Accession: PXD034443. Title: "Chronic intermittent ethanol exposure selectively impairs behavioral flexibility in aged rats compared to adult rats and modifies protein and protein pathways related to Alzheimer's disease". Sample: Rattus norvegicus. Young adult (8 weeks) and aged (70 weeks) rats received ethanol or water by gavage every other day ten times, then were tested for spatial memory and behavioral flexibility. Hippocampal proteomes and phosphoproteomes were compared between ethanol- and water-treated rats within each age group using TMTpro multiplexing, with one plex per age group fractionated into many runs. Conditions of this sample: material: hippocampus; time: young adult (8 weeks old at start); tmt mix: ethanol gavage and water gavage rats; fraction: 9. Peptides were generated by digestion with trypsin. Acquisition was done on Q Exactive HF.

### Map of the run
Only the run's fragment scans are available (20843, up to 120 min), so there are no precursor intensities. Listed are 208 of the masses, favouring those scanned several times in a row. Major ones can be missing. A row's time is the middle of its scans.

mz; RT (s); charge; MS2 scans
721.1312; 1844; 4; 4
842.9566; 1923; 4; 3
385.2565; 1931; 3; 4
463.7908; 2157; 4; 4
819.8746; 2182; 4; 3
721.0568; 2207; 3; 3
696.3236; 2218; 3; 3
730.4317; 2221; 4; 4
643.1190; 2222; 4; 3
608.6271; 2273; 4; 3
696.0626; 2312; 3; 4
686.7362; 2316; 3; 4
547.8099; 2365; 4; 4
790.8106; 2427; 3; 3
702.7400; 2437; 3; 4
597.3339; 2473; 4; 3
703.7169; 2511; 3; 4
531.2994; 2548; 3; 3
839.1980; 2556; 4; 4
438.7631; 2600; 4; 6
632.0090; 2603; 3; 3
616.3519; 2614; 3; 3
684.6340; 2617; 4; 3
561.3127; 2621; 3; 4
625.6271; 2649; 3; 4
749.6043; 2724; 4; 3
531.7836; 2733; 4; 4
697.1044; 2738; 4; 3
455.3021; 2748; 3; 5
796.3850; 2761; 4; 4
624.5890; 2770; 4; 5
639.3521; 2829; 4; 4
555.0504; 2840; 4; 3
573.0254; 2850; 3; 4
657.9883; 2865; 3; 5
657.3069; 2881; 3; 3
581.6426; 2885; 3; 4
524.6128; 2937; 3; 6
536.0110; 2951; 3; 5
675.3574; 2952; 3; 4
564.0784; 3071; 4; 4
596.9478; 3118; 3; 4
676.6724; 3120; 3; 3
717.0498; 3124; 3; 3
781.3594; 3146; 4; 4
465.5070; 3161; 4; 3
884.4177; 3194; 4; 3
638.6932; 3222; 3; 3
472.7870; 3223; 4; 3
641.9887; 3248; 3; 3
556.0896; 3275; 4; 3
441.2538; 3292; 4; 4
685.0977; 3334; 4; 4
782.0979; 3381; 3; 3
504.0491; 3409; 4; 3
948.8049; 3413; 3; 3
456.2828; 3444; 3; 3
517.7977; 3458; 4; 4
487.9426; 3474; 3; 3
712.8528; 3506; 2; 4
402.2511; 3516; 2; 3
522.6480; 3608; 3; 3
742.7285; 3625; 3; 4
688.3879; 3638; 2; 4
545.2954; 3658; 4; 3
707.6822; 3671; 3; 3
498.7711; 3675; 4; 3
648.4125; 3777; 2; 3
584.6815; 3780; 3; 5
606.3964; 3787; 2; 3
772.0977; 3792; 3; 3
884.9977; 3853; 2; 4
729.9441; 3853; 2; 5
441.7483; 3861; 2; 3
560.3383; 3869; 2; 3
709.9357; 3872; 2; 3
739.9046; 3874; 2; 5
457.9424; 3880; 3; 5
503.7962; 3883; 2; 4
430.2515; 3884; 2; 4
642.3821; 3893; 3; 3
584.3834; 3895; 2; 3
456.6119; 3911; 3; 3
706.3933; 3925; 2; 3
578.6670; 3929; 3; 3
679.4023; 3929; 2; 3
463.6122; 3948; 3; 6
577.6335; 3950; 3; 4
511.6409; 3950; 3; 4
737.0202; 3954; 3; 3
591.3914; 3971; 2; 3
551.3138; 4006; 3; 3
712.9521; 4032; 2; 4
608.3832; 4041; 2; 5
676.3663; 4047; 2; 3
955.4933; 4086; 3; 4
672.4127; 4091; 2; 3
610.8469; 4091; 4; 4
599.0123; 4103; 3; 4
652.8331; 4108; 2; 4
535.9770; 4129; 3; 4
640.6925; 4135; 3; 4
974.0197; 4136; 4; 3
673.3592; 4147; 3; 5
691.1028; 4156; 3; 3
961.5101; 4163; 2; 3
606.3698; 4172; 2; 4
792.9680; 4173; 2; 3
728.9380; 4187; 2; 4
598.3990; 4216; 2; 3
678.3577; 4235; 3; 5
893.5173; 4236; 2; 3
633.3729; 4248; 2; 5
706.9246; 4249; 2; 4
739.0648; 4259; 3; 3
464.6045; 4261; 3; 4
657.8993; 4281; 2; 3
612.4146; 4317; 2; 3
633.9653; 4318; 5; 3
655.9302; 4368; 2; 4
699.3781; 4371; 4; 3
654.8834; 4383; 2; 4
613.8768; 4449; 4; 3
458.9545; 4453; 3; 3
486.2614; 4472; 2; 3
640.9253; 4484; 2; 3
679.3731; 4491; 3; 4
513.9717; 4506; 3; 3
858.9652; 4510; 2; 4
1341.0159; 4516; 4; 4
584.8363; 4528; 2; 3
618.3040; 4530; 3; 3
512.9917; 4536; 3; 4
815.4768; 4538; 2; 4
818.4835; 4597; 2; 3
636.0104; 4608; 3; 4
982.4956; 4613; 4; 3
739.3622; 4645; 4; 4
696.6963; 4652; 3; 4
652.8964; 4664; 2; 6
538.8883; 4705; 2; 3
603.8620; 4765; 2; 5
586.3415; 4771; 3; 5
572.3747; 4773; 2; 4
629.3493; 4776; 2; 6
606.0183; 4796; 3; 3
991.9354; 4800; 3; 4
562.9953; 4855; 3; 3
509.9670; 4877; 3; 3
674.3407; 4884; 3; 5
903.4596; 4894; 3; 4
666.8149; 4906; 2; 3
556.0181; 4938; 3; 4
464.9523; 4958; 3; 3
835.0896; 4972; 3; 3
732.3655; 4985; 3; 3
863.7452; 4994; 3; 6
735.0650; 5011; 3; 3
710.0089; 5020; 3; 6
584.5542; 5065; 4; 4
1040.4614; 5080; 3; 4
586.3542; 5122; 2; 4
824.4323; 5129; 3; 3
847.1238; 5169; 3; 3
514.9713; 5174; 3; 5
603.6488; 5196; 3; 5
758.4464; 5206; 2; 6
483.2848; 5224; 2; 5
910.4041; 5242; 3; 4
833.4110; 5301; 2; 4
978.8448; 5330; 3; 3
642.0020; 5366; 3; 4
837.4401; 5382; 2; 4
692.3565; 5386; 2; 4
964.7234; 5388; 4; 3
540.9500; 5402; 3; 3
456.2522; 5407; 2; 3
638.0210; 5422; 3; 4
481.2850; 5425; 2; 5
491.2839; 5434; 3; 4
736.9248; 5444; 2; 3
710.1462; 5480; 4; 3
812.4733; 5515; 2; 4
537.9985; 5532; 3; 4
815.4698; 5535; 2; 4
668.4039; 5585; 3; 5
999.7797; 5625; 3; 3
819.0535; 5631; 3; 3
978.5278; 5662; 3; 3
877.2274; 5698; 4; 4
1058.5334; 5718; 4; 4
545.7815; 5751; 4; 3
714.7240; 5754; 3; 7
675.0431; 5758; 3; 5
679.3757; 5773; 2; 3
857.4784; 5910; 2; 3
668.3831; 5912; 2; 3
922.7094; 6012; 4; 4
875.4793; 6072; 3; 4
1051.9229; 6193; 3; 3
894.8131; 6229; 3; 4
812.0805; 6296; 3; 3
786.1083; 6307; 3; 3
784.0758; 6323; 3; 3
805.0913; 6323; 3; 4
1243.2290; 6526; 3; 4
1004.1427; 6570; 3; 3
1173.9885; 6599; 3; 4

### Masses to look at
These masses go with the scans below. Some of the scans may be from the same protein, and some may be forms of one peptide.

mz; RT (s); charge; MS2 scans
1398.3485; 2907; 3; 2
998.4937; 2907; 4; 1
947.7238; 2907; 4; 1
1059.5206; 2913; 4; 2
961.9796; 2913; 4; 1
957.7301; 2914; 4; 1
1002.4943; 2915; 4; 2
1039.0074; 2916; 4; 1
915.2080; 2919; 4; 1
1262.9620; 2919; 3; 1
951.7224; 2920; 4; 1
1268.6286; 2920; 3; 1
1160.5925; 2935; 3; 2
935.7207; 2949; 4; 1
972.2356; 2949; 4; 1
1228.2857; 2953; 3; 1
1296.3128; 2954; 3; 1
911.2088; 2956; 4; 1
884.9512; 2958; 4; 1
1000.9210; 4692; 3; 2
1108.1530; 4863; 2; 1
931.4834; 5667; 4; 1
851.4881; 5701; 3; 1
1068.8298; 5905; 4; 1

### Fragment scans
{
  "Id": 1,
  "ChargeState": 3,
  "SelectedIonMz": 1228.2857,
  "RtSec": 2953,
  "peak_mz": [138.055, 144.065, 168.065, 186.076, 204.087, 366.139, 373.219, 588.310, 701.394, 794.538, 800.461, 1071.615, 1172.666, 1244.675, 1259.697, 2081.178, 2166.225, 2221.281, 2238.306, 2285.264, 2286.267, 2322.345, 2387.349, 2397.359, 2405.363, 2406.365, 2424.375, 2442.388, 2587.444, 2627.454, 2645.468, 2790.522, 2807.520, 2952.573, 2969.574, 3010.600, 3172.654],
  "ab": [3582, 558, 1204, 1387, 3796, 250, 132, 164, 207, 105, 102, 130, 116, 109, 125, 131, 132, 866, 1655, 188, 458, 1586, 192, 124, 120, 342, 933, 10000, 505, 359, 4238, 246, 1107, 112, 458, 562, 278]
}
Fragment matches: y3 373.219, y5 588.310, y6 701.394, y7 800.461, y10 1071.615, y11 1172.666, y12 1259.697, b2 794.538, HexNAc fragment oxonium 138.055, HexNAc fragment oxonium 144.065, HexNAc-2H2O oxonium 168.065, HexNAc-H2O oxonium 186.076, HexNAc oxonium 204.087, HexHexNAc oxonium 366.139, Y0 2238.306, Y1+Fuc 2587.444, Y2+Fuc 2790.522
Best candidate: [+304.2071]-GK[+304.2071]AN[+1444.5339]STGTLVITNPTR, probability 90%
From: Contactin-1 (Cntn1, Q63198)

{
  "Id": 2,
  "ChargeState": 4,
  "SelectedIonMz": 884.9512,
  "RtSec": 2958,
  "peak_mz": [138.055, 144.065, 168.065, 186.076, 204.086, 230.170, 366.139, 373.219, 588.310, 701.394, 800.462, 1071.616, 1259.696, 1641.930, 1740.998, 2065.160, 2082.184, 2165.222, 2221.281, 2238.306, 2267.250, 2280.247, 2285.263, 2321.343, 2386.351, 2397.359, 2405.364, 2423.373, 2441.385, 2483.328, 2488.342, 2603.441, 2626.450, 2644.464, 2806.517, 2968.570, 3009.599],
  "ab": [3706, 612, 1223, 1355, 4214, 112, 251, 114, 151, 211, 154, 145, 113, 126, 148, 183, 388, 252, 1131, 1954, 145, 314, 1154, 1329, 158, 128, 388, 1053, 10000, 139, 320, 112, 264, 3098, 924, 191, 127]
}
Fragment matches: y3 373.219, y5 588.310, y6 701.394, y7 800.462, y10 1071.616, y12 1259.696, HexNAc fragment oxonium 138.055, HexNAc fragment oxonium 144.065, HexNAc-2H2O oxonium 168.065, HexNAc-H2O oxonium 186.076, HexNAc oxonium 204.086, HexHexNAc oxonium 366.139, Y0 2238.306, Y1 2441.385, Y2 2644.464, Y3 2806.517, Y4 2968.570
Best candidate: [+304.2071]-GK[+304.2071]AN[+1298.4760]STGTLVITNPTR, probability 90%
From: Contactin-1 (Cntn1, Q63198)

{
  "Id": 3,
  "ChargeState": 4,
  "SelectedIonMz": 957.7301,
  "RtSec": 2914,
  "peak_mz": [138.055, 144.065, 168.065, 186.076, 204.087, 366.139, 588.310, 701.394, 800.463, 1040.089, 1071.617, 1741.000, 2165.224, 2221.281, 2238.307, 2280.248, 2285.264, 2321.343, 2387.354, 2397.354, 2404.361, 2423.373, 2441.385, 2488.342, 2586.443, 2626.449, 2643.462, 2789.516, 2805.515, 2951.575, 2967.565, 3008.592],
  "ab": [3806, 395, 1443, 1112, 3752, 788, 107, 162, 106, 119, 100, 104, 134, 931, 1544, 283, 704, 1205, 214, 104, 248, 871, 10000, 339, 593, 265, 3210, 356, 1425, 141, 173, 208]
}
Fragment matches: y5 588.310, y6 701.394, y7 800.463, y10 1071.617, HexNAc fragment oxonium 138.055, HexNAc fragment oxonium 144.065, HexNAc-2H2O oxonium 168.065, HexNAc-H2O oxonium 186.076, HexNAc oxonium 204.087, HexHexNAc oxonium 366.139, Y0 2238.307, Y1 2441.385
Best candidate: [+304.2071]-GK[+304.2071]ANSTGTLVITNPTR carrying about 1590 Da of N-glycan of unsettled composition, probability 90%
From: Contactin-1 (Cntn1, Q63198)

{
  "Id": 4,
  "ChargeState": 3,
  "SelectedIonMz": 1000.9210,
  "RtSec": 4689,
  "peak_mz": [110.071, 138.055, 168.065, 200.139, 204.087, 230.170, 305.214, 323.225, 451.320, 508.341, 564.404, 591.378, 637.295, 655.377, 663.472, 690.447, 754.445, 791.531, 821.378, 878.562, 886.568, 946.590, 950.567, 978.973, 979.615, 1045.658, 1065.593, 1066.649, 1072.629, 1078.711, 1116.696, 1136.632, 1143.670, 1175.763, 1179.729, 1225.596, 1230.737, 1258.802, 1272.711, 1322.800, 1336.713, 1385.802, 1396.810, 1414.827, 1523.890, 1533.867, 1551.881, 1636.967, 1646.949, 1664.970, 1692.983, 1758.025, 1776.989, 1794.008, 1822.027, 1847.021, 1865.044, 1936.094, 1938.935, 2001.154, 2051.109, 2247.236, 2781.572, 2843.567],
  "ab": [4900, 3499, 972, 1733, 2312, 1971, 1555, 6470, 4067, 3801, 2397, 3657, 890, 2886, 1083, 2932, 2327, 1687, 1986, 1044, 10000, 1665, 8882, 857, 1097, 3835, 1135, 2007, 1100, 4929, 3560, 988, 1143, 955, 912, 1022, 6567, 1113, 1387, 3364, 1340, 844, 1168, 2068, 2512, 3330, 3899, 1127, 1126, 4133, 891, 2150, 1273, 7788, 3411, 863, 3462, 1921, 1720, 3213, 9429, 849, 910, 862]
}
Fragment matches: y1 451.320, y2 564.404, y3 663.472, y5 791.531, y6 878.562, y7 979.615, y8 1066.649, y9 1179.729, b4 1078.711, b5 1175.763, b6 1322.800, b10 1692.983, b11 1822.027, b6-CH4SO 1258.802, b11-CH4SO 1758.025, tag ion 305.214
Best candidate: [+304.2071]-K[+304.2071]VLEPM[+15.9949]PTTAEISTSGAVLK[+304.2071], probability 99%
From: Contactin-1 (Cntn1, Q63198)

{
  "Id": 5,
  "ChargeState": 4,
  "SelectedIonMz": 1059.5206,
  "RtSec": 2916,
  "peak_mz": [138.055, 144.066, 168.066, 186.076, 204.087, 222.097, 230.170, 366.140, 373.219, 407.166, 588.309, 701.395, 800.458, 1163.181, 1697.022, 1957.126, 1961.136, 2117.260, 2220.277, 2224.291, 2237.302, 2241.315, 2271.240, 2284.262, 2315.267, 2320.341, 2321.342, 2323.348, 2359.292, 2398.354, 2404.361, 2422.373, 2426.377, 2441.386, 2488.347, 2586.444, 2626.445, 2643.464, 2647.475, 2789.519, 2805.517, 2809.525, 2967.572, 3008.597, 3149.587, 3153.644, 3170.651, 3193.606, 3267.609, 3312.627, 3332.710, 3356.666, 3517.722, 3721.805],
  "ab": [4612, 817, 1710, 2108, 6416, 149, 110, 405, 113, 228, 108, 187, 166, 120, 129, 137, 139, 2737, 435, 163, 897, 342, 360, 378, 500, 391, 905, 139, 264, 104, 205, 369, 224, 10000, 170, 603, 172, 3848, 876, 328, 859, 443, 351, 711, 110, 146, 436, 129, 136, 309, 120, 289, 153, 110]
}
Fragment matches: no ion series assigned
Best candidate: no reliable match

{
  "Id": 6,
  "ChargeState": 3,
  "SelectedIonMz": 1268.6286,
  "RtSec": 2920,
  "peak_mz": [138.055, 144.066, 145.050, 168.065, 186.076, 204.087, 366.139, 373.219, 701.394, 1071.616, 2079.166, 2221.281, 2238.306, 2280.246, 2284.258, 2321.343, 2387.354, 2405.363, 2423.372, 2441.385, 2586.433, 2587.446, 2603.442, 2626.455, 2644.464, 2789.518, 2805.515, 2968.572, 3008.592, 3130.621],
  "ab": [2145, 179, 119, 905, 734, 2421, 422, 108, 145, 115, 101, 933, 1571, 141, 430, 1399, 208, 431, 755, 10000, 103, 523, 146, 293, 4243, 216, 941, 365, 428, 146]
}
Fragment matches: y3 373.219, y6 701.394, y10 1071.616, HexNAc fragment oxonium 138.055, HexNAc fragment oxonium 144.066, HexNAc-2H2O oxonium 168.065, HexNAc-H2O oxonium 186.076, HexNAc oxonium 204.087, HexHexNAc oxonium 366.139, Y0 2238.306, Y1 2441.385, Y1+Fuc 2587.446, Y2 2644.464, Y4 2968.572, Y5 3130.621
Best candidate: [+304.2071]-GK[+304.2071]AN[+1565.5601]STGTLVITNPTR, probability 90%
From: Contactin-1 (Cntn1, Q63198)

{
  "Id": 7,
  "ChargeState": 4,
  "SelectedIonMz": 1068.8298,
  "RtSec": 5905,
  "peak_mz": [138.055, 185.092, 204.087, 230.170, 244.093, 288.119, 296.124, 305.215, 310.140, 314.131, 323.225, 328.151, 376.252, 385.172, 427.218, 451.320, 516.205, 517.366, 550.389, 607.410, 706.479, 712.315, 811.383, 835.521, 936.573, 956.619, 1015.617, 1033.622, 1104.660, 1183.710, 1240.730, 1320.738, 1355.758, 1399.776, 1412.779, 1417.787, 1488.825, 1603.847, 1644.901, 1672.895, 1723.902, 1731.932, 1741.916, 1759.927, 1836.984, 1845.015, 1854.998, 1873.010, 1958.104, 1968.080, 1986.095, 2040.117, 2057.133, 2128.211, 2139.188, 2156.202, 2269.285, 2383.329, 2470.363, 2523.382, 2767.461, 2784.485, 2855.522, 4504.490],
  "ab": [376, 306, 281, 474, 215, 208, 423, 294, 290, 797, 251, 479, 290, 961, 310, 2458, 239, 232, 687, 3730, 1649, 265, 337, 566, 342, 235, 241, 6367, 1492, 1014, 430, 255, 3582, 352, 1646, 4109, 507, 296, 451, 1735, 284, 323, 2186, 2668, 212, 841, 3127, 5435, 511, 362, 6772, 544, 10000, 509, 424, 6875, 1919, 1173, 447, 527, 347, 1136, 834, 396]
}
Fragment matches: y1 451.320, y2 550.389, y3 607.410, y4 706.479, y5 835.521, y6 936.573, y7 1033.622, y8 1104.660, y10 1320.738, y11 1417.787, y12 1488.825, y13 1603.847, b1 376.252, b5 1183.710, b6 1240.730, b7 1355.758, b8 1412.779, b10 1672.895, b11 1759.927, b12 1873.010, b13 1986.095, b14 2057.133, b15 2156.202, b16 2269.285, b17 2383.329, b18 2470.363, b21 2784.485, b22 2855.522, y7-H2O 1015.617, y11-H2O 1399.776, b11-H2O 1741.916, b12-H2O 1854.998, b13-H2O 1968.080, b14-NH3 2040.117, b15-NH3 2139.188, b19-H2O 2523.382, b21-NH3 2767.461, a10 1644.901, a11 1731.932, a12 1845.015, a13 1958.104, a15 2128.211, PS internal 185.092, QD internal 244.093, SEA internal 288.119, PTE-H2O internal 310.140, PTE internal 328.151, APSE internal 385.172, PTEV internal 427.218, tag ion 305.215
Best candidate: [+304.2071]-AFNNK[+304.2071]GDGPYSLIAVINSAQDAPSEAPTEVGVK[+304.2071], probability 99%
From: Contactin-1 (Cntn1, Q63198)

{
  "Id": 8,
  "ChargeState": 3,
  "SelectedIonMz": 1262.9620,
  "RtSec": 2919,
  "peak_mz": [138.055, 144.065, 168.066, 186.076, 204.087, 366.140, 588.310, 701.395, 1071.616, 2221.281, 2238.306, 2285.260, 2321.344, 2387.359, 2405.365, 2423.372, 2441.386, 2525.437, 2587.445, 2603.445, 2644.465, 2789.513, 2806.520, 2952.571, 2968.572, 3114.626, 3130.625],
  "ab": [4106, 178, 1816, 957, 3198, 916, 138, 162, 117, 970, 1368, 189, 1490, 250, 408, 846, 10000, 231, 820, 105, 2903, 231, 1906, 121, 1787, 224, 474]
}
Fragment matches: y5 588.310, y6 701.395, y10 1071.616, HexNAc fragment oxonium 138.055, HexNAc fragment oxonium 144.065, HexNAc-2H2O oxonium 168.066, HexNAc-H2O oxonium 186.076, HexNAc oxonium 204.087, HexHexNAc oxonium 366.140, Y0 2238.306, Y1 2441.386, Y2 2644.465, Y3 2806.520, Y4 2968.572, Y5 3130.625
Best candidate: [+304.2071]-GK[+304.2071]ANSTGTLVITNPTR with an N-glycan of about 1549 Da, composition not settled, probability 90%
From: Contactin-1 (Cntn1, Q63198)

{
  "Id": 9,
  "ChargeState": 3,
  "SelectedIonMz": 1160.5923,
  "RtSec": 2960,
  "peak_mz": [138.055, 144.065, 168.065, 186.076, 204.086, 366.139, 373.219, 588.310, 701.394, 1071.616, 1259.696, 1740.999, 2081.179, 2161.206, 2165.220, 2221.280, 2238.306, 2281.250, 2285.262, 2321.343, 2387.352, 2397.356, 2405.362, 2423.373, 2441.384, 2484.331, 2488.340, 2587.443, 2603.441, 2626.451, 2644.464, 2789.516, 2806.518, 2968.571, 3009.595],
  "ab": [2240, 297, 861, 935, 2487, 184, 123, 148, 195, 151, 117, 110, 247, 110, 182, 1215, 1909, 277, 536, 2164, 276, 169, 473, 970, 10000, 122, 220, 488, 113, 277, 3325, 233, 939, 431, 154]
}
Fragment matches: y3 373.219, y5 588.310, y6 701.394, y10 1071.616, y12 1259.696, HexNAc fragment oxonium 138.055, HexNAc fragment oxonium 144.065, HexNAc-2H2O oxonium 168.065, HexNAc-H2O oxonium 186.076, HexNAc oxonium 204.086, HexHexNAc oxonium 366.139, Y0 2238.306, Y1 2441.384, Y1+Fuc 2587.443, Y2 2644.464, Y3 2806.518, Y4 2968.571
Best candidate: [+304.2071]-GK[+304.2071]AN[+1241.4545]STGTLVITNPTR, probability 90%
From: Contactin-1 (Cntn1, Q63198)

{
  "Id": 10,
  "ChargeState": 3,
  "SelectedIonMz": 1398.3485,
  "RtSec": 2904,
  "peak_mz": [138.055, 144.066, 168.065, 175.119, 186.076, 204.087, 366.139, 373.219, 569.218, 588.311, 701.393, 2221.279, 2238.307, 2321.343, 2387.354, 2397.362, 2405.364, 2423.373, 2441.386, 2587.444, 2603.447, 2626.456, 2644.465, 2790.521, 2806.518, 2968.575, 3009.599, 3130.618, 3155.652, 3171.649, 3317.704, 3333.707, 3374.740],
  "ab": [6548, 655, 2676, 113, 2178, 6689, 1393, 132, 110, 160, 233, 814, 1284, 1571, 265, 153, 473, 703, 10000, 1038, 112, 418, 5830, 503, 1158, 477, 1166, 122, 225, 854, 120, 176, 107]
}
Fragment matches: y1 175.119, y3 373.219, y5 588.311, y6 701.393, HexNAc fragment oxonium 138.055, HexNAc fragment oxonium 144.066, HexNAc-2H2O oxonium 168.065, HexNAc-H2O oxonium 186.076, HexNAc oxonium 204.087, HexHexNAc oxonium 366.139, Y0 2238.307, Y1 2441.386, Y2 2644.465, Y3 2806.518, Y4 2968.575, Y5 3130.618
Best candidate: [+304.2071]-GK[+304.2071]ANSTGTLVITNPTR plus an N-glycan near 1955 Da; its composition is open, probability 90%
From: Contactin-1 (Cntn1, Q63198)

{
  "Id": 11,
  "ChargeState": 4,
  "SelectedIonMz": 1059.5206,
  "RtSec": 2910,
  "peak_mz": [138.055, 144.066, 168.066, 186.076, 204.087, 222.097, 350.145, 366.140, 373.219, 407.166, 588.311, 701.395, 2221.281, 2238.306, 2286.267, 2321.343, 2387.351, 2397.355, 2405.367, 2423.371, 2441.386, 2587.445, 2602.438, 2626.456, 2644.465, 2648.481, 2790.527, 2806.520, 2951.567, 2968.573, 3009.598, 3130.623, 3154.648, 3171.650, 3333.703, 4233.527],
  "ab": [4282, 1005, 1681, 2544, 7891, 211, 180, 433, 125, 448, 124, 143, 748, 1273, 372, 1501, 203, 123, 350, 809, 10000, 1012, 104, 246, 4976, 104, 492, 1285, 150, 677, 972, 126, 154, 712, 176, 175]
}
Fragment matches: y3 373.219, y5 588.311, y6 701.395, HexNAc fragment oxonium 138.055, HexNAc fragment oxonium 144.066, HexNAc-2H2O oxonium 168.066, HexNAc-H2O oxonium 186.076, HexNAc oxonium 204.087, HexHexNAc oxonium 366.140, Y0 2238.306, Y1 2441.386, Y1+Fuc 2587.445, Y2 2644.465, Y2+Fuc 2790.527, Y3 2806.520, Y4 2968.573, Y5 3130.623
Best candidate: [+304.2071]-GK[+304.2071]ANSTGTLVITNPTR, glycosylated (about 1997 Da of glycan, composition uncertain), probability 90%
From: Contactin-1 (Cntn1, Q63198)

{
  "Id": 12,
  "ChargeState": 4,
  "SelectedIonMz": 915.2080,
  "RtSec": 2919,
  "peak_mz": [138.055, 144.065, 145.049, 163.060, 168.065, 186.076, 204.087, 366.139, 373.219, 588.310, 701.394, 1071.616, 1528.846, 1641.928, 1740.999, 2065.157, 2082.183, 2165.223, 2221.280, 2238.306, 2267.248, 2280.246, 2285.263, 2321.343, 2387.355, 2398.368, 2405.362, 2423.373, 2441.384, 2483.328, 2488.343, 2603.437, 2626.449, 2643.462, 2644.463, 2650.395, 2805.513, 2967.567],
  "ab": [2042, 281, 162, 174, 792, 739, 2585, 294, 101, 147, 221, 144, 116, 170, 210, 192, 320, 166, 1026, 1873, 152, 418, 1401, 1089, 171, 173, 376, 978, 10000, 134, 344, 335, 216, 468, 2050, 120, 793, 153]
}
Fragment matches: y3 373.219, y5 588.310, y6 701.394, y10 1071.616, HexNAc fragment oxonium 138.055, HexNAc fragment oxonium 144.065, HexNAc-2H2O oxonium 168.065, HexNAc-H2O oxonium 186.076, HexNAc oxonium 204.087, HexHexNAc oxonium 366.139, Y0 2238.306, Y1 2441.384, Y2 2644.463
Best candidate: [+304.2071]-GK[+304.2071]AN[+1419.5022]STGTLVITNPTR, probability 90%
From: Contactin-1 (Cntn1, Q63198)

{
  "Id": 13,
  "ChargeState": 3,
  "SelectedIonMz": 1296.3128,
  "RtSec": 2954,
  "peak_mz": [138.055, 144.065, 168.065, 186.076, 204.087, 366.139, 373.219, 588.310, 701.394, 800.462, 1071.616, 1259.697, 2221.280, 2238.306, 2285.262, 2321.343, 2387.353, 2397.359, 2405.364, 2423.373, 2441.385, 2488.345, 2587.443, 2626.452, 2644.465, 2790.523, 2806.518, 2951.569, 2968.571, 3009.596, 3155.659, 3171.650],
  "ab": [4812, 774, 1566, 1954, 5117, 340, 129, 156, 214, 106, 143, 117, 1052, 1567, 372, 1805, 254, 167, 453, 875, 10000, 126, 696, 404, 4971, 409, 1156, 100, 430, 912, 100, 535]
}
Fragment matches: y3 373.219, y5 588.310, y6 701.394, y7 800.462, y10 1071.616, y12 1259.697, HexNAc fragment oxonium 138.055, HexNAc fragment oxonium 144.065, HexNAc-2H2O oxonium 168.065, HexNAc-H2O oxonium 186.076, HexNAc oxonium 204.087, HexHexNAc oxonium 366.139, Y0 2238.306, Y1 2441.385, Y1+Fuc 2587.443, Y2 2644.465, Y2+Fuc 2790.523, Y3 2806.518, Y4 2968.571
Best candidate: [+304.2071]-GK[+304.2071]AN[+1647.6132]STGTLVITNPTR as its M+1 isotope, probability 90%
From: Contactin-1 (Cntn1, Q63198)

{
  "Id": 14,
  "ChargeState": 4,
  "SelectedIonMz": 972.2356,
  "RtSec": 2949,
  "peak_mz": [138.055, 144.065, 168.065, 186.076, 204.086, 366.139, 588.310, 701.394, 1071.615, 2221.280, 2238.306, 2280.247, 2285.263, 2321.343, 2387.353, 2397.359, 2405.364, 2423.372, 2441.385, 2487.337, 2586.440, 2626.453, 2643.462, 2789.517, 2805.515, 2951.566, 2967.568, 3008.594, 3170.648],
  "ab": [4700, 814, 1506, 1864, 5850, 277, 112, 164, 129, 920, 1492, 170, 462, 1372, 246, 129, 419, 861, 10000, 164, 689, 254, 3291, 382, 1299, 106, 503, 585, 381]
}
Fragment matches: y5 588.310, y6 701.394, y10 1071.615, HexNAc fragment oxonium 138.055, HexNAc fragment oxonium 144.065, HexNAc-2H2O oxonium 168.065, HexNAc-H2O oxonium 186.076, HexNAc oxonium 204.086, HexHexNAc oxonium 366.139, Y0 2238.306, Y1 2441.385
Best candidate: [+304.2071]-GK[+304.2071]ANSTGTLVITNPTR with an N-glycan of about 1648 Da, composition not settled, probability 90%
From: Contactin-1 (Cntn1, Q63198)

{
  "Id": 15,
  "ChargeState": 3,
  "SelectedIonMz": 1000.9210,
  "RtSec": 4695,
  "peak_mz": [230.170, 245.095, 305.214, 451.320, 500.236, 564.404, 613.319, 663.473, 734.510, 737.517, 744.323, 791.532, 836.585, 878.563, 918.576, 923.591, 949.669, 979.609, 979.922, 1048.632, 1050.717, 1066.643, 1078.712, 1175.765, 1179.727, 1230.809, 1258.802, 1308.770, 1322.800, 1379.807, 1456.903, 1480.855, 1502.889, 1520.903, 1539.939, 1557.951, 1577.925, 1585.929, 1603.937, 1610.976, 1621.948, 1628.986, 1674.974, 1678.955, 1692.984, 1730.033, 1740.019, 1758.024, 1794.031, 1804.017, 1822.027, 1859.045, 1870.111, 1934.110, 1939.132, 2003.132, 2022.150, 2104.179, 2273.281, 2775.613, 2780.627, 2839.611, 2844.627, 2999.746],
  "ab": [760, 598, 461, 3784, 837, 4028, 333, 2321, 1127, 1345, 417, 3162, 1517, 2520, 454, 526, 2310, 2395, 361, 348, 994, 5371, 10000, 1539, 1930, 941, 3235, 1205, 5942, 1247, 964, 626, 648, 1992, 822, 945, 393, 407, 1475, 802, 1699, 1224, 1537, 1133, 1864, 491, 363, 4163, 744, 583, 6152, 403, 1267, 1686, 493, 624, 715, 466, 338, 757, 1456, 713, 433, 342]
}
Same precursor as scan 4 and at about the same time. The peaks in common include that scan's y1, y2, y3, y5, y6, y7, y8 and y9.
Fragment matches: y1 451.320, y2 564.404, y3 663.473, y4 734.510, y5 791.532, y6 878.563, y7 979.609, y8 1066.643, y9 1179.727, y10 1308.770, y11 1379.807, y12 1480.855, y14 1678.955, b1 737.517, b2 836.585, b3 949.669, b4 1078.712, b5 1175.765, b6 1322.800, b8 1520.903, b9 1621.948, b10 1692.984, b11 1822.027, b13 2022.150, y8-H2O 1048.632, y16-CH4SO 1859.045, b6-CH4SO 1258.802, b8-CH4SO 1456.903, b8-H2O 1502.889, b9-CH4SO 1557.951, b9-H2O 1603.937, b10-CH4SO 1628.986, b10-H2O 1674.974, b11-CH4SO 1758.024, b11-H2O 1804.017, a4 1050.717, a11 1794.031, PM[+15.9949] internal 245.095, PTTAE internal 500.236, PTTAEI internal 613.319, tag ion 305.214
Best candidate: [+304.2071]-K[+304.2071]VLEPM[+15.9949]PTTAEISTSGAVLK[+304.2071], probability 99%
From: Contactin-1 (Cntn1, Q63198)

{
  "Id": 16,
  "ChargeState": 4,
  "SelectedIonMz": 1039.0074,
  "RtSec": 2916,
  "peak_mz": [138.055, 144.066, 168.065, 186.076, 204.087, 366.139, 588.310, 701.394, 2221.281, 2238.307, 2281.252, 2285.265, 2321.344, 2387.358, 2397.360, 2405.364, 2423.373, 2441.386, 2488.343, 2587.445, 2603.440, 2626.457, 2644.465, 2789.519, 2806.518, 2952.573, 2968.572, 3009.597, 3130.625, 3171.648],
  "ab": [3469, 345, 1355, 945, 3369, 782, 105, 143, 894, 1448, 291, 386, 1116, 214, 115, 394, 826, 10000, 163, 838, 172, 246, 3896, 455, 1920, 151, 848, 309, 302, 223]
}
Fragment matches: no ion series assigned
Best candidate: no confident match

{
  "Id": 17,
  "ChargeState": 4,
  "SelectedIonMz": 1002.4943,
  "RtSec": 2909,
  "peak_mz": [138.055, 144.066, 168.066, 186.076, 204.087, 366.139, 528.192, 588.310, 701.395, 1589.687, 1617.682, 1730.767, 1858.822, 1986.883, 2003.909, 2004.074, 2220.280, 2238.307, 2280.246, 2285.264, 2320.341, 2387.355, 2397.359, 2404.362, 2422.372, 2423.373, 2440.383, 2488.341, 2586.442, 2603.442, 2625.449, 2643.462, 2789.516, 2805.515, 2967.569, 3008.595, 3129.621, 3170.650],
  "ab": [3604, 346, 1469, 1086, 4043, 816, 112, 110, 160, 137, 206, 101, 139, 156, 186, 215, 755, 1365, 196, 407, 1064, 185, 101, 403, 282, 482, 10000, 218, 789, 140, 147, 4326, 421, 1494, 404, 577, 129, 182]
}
Fragment matches: no ion series assigned
Best candidate: no reliable match

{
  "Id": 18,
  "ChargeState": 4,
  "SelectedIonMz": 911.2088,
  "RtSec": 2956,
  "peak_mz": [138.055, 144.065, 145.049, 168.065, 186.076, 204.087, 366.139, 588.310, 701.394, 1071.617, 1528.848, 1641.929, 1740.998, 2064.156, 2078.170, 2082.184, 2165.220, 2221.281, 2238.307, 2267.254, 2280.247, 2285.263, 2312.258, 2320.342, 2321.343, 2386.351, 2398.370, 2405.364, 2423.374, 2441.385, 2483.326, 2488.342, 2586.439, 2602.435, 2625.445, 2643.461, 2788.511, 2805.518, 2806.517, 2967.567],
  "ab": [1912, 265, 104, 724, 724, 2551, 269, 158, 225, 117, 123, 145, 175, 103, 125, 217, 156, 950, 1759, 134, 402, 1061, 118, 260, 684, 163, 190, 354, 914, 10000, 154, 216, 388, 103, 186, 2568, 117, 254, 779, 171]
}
Fragment matches: y5 588.310, y6 701.394, y10 1071.617, b15 2064.156, HexNAc fragment oxonium 138.055, HexNAc fragment oxonium 144.065, HexNAc-2H2O oxonium 168.065, HexNAc-H2O oxonium 186.076, HexNAc oxonium 204.087, HexHexNAc oxonium 366.139, Y0 2238.307, Y1 2441.385, Y3 2806.517
Best candidate: [+304.2071]-GK[+304.2071]ANSTGTLVITNPTR carrying about 1404 Da of N-glycan of unsettled composition, probability 90%
From: Contactin-1 (Cntn1, Q63198)

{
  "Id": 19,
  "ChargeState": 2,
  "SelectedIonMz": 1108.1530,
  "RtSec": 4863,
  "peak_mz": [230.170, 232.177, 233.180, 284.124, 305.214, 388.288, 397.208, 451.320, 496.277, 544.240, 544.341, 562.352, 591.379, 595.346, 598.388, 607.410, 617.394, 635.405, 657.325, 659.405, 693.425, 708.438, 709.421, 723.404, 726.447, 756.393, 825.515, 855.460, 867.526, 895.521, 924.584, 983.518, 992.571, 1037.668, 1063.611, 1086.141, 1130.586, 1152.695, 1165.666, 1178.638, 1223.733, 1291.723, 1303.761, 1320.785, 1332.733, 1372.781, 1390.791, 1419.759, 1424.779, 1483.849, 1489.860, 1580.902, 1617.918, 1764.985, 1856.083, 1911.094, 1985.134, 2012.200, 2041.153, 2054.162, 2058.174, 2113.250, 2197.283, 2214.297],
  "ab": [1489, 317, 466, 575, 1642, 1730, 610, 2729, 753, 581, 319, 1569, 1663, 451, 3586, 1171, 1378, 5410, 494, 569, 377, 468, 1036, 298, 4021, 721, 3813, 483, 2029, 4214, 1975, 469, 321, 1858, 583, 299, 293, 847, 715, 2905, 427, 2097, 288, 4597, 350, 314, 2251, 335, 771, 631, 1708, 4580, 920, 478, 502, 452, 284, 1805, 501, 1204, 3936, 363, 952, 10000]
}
Fragment matches: y1 451.320, y2 598.388, y3 726.447, y4 825.515, y5 924.584, y6 1037.668, y7 1152.695, y8 1223.733, y9 1320.785, y10 1483.849, y11 1580.902, b3 635.405, b5 895.521, b6 992.571, b7 1063.611, b8 1178.638, b9 1291.723, b10 1390.791, b11 1489.860, b12 1617.918, b13 1764.985, y3-H2O 708.438, y3-NH3 709.421, y9-NH3 1303.761, b3-H2O 617.394, b10-H2O 1372.781, a3 607.410, a5 867.526, PAD internal 284.124, PADI internal 397.208, PADIV internal 496.277, PYPAD internal 544.240, PADIVV internal 595.346, PYPADI internal 657.325, K[+304.2071]PY internal 693.425, tag ion 305.214
Best candidate: TTK[+304.2071]PYPADIVVQFK[+304.2071], probability 99%
From: Contactin-1 (Cntn1, Q63198)

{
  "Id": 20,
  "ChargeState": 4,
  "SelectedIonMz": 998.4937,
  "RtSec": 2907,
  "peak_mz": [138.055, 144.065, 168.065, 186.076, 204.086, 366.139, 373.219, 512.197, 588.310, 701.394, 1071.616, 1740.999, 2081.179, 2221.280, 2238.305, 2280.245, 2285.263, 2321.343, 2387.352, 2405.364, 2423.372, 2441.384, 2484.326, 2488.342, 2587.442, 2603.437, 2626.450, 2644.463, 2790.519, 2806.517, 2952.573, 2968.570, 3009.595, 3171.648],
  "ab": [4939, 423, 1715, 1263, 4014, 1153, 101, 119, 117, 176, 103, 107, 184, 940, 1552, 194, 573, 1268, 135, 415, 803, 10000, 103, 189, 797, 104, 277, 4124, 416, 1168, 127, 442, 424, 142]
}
Fragment matches: y3 373.219, y5 588.310, y6 701.394, y10 1071.616, HexNAc fragment oxonium 138.055, HexNAc fragment oxonium 144.065, HexNAc-2H2O oxonium 168.065, HexNAc-H2O oxonium 186.076, HexNAc oxonium 204.086, HexHexNAc oxonium 366.139, HexHexNAcFuc oxonium 512.197, Y0 2238.305, Y1 2441.384, Y1+Fuc 2587.442, Y2 2644.463, Y2+Fuc 2790.519, Y3 2806.517, Y4 2968.570
Best candidate: [+304.2071]-GK[+304.2071]ANSTGTLVITNPTR with an N-glycan of about 1753 Da, composition not settled, probability 90%
From: Contactin-1 (Cntn1, Q63198)

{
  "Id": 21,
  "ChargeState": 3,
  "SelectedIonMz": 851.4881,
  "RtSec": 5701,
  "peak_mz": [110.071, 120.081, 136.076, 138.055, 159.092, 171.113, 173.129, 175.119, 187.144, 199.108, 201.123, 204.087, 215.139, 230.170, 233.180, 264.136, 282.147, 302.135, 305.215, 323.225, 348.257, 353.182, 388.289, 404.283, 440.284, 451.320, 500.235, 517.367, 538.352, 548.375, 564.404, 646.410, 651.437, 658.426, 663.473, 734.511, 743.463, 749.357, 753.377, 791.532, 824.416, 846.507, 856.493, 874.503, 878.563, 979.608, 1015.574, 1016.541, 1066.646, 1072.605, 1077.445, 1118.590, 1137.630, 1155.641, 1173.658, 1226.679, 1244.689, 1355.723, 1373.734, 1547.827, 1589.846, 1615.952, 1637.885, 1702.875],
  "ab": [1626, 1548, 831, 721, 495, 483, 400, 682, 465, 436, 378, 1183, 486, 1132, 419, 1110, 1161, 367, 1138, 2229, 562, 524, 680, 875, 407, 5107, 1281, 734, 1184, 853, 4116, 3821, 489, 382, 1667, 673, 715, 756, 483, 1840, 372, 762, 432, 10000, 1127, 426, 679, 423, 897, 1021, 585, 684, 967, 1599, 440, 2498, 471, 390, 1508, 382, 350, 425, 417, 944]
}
Compared with scan 4, this peptide measures about 448.30 Da lighter. The peaks in common include that scan's y1, y2, y3, y5, y6, y7 and y8. Moved by the same mass: scan 4's b6 to 874.503 (b5 here), b10 to 1244.689 (b9 here), b11 to 1373.734 (b10 here).
Fragment matches: y1 451.320, y2 564.404, y3 663.473, y4 734.511, y5 791.532, y6 878.563, y7 979.608, y8 1066.646, b1 404.283, b2 517.367, b3 646.410, b4 743.463, b5 874.503, b7 1072.605, b8 1173.658, b9 1244.689, b10 1373.734, b5-H2O 856.493, b8-H2O 1155.641, b9-H2O 1226.679, b10-H2O 1355.723, a5 846.507, AV internal 171.113, IS-CO internal 173.129, PT internal 199.108, IS internal 201.123, TAE internal 302.135, PTTAE internal 500.235, tag ion 305.215
Best candidate: [+304.2071]-VLEPMPTTAEISTSGAVLK[+304.2071], probability 99%
From: Contactin-1 (Cntn1, Q63198)

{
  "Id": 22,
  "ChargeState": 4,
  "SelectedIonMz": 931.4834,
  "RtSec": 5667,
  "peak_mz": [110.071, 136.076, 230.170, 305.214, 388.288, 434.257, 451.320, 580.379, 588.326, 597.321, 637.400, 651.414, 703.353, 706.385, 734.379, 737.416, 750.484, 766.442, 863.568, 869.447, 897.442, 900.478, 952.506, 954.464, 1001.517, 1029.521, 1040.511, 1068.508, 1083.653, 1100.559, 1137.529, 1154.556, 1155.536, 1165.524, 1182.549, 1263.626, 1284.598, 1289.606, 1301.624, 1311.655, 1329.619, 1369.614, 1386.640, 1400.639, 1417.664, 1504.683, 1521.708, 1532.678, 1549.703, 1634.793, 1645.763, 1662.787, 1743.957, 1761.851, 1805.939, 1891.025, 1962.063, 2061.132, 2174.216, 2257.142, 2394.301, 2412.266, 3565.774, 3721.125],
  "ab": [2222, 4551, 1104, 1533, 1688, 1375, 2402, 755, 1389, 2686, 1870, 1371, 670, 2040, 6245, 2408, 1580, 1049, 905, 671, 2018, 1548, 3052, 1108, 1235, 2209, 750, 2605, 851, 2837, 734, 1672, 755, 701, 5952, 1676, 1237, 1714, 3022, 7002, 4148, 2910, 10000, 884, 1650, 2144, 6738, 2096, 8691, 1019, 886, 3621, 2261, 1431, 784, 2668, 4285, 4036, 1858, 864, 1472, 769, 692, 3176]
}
Fragment matches: y1 451.320, y2 637.400, y3 766.442, y5 952.506, y8 1311.655, y9 1743.957, y10 1891.025, y11 1962.063, y12 2061.132, y13 2174.216, y15 2394.301, b1 434.257, b2 597.321, b3 734.379, b4 897.442, b5 954.464, b6 1068.508, b7 1182.549, b8 1329.619, b9 1386.640, b10 1549.703, b11 1662.787, b12 1761.851, b15 2412.266, b7-NH3 1165.524, b9-NH3 1369.614, b10-NH3 1532.678, b11-NH3 1645.763, a3 706.385, a4 869.447, a6 1040.511, a7 1154.556, a8 1301.624, a10 1521.708, a11 1634.793, FK[+304.2071] internal 580.379, AFK[+304.2071] internal 651.414, VAFK[+304.2071] internal 750.484, imm. H 110.071, imm. Y 136.076, tag ion 305.214
Best candidate: [+304.2071]-EYHYGNNFGYIVAFK[+304.2071]PFDGEEWK[+304.2071], probability 99%
From: Contactin-1 (Cntn1, Q63198)

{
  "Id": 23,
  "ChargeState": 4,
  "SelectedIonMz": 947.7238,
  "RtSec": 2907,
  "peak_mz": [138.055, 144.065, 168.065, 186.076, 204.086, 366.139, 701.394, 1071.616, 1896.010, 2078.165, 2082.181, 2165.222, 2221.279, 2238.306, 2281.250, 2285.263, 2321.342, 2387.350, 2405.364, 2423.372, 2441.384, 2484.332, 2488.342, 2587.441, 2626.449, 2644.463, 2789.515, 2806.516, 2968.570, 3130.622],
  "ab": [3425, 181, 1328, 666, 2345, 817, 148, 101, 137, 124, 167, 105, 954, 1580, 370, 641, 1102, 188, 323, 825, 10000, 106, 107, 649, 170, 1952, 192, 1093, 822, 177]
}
Fragment matches: no ion series assigned
Best candidate: unknown

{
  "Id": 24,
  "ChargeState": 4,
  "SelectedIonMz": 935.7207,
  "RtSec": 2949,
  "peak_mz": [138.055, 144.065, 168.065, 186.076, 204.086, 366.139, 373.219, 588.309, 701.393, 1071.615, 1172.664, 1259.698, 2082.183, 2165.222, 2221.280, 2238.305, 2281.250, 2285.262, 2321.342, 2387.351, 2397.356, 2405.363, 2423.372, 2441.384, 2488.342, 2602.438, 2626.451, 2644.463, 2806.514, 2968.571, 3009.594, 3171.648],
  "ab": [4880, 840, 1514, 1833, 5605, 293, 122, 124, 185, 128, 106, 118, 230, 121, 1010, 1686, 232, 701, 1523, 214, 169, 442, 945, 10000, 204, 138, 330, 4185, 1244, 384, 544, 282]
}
Fragment matches: y3 373.219, y5 588.309, y6 701.393, y10 1071.615, y11 1172.664, y12 1259.698, HexNAc fragment oxonium 138.055, HexNAc fragment oxonium 144.065, HexNAc-2H2O oxonium 168.065, HexNAc-H2O oxonium 186.076, HexNAc oxonium 204.086, HexHexNAc oxonium 366.139, Y0 2238.305, Y1 2441.384, Y2 2644.463, Y3 2806.514, Y4 2968.571
Best candidate: [+304.2071]-GK[+304.2071]AN[+1501.5553]STGTLVITNPTR, probability 90%
From: Contactin-1 (Cntn1, Q63198)

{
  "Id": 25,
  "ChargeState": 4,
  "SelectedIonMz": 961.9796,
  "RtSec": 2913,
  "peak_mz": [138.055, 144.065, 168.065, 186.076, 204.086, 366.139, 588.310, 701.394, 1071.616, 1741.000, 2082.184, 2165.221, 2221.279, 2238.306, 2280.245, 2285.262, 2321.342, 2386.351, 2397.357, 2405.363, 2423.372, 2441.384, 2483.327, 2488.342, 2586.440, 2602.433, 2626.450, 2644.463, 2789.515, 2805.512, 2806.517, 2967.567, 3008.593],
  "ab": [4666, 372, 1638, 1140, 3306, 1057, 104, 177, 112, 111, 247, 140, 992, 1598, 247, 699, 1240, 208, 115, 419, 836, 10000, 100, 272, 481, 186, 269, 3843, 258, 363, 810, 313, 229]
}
Fragment matches: y5 588.310, y6 701.394, y10 1071.616, HexNAc fragment oxonium 138.055, HexNAc fragment oxonium 144.065, HexNAc-2H2O oxonium 168.065, HexNAc-H2O oxonium 186.076, HexNAc oxonium 204.086, HexHexNAc oxonium 366.139, Y0 2238.306, Y1 2441.384, Y2 2644.463, Y3 2806.517
Best candidate: [+304.2071]-GK[+304.2071]ANSTGTLVITNPTR with an N-glycan of about 1607 Da, composition not settled, probability 90%
From: Contactin-1 (Cntn1, Q63198)

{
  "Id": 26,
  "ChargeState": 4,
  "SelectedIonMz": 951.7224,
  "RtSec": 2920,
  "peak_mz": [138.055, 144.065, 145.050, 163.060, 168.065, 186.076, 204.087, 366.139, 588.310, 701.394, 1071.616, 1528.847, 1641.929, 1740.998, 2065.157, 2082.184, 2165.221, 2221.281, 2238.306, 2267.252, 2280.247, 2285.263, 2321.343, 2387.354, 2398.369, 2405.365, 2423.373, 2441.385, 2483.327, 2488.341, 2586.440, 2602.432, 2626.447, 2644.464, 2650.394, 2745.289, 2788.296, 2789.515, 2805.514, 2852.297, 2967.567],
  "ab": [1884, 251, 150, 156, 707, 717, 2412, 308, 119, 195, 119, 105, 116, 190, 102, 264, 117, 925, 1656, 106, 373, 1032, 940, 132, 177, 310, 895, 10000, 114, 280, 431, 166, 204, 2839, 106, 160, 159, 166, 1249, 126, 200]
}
Fragment matches: y5 588.310, y6 701.394, y10 1071.616, HexNAc fragment oxonium 138.055, HexNAc fragment oxonium 144.065, HexNAc-2H2O oxonium 168.065, HexNAc-H2O oxonium 186.076, HexNAc oxonium 204.087, HexHexNAc oxonium 366.139, Y0 2238.306, Y1 2441.385, Y2 2644.464
Best candidate: [+304.2071]-GK[+304.2071]ANSTGTLVITNPTR carrying about 1566 Da of N-glycan of unsettled composition, probability 90%
From: Contactin-1 (Cntn1, Q63198)

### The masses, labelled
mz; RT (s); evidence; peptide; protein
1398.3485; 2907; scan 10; [+304.2071]-GK[+304.2071]ANSTGTLVITNPTR carrying about 1955 Da of N-glycan of unsettled composition; Cntn1
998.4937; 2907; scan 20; [+304.2071]-GK[+304.2071]ANSTGTLVITNPTR with an N-glycan of about 1753 Da, composition not settled; Cntn1
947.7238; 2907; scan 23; unknown; -
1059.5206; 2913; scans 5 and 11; [+304.2071]-GK[+304.2071]ANSTGTLVITNPTR with an N-glycan of about 1997 Da, composition not settled; Cntn1
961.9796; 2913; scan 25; [+304.2071]-GK[+304.2071]ANSTGTLVITNPTR carrying about 1607 Da of N-glycan of unsettled composition; Cntn1
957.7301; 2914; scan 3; [+304.2071]-GK[+304.2071]ANSTGTLVITNPTR carrying about 1590 Da of N-glycan of unsettled composition; Cntn1
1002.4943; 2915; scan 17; unknown; -
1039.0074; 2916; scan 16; unknown; -
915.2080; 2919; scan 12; [+304.2071]-GK[+304.2071]AN[+1419.5022]STGTLVITNPTR; Cntn1
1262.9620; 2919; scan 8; [+304.2071]-GK[+304.2071]ANSTGTLVITNPTR plus an N-glycan near 1549 Da; its composition is open; Cntn1
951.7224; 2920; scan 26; [+304.2071]-GK[+304.2071]ANSTGTLVITNPTR, glycosylated (about 1566 Da of glycan, composition uncertain); Cntn1
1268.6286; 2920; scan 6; [+304.2071]-GK[+304.2071]AN[+1565.5601]STGTLVITNPTR; Cntn1
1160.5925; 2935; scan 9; [+304.2071]-GK[+304.2071]AN[+1241.4545]STGTLVITNPTR; Cntn1
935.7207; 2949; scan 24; [+304.2071]-GK[+304.2071]AN[+1501.5553]STGTLVITNPTR; Cntn1
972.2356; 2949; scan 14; [+304.2071]-GK[+304.2071]ANSTGTLVITNPTR carrying about 1648 Da of N-glycan of unsettled composition; Cntn1
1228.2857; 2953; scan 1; [+304.2071]-GK[+304.2071]AN[+1444.5339]STGTLVITNPTR; Cntn1
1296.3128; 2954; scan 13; [+304.2071]-GK[+304.2071]AN[+1647.6132]STGTLVITNPTR as its M+1 isotope; Cntn1
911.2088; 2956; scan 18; [+304.2071]-GK[+304.2071]ANSTGTLVITNPTR carrying about 1404 Da of N-glycan of unsettled composition; Cntn1
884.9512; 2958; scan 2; [+304.2071]-GK[+304.2071]AN[+1298.4760]STGTLVITNPTR; Cntn1
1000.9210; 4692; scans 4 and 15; [+304.2071]-K[+304.2071]VLEPM[+15.9949]PTTAEISTSGAVLK[+304.2071]; Cntn1
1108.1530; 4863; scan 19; TTK[+304.2071]PYPADIVVQFK[+304.2071]; Cntn1
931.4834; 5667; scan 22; [+304.2071]-EYHYGNNFGYIVAFK[+304.2071]PFDGEEWK[+304.2071]; Cntn1
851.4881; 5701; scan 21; [+304.2071]-VLEPMPTTAEISTSGAVLK[+304.2071]; Cntn1
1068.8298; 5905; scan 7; [+304.2071]-AFNNK[+304.2071]GDGPYSLIAVINSAQDAPSEAPTEVGVK[+304.2071]; Cntn1

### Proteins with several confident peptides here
- Scans 1, 2, 3, 4, 6, 7, 8, 9, 10, 11, 12, 13, 14, 15, 18, 19, 20, 21, 22, 24, 25 and 26: 6 peptides of Contactin-1 (Cntn1, Q63198). These scans cover residues 236-249, 277-296, 491-506, 735-757 and 788-820 of its 1021 residues.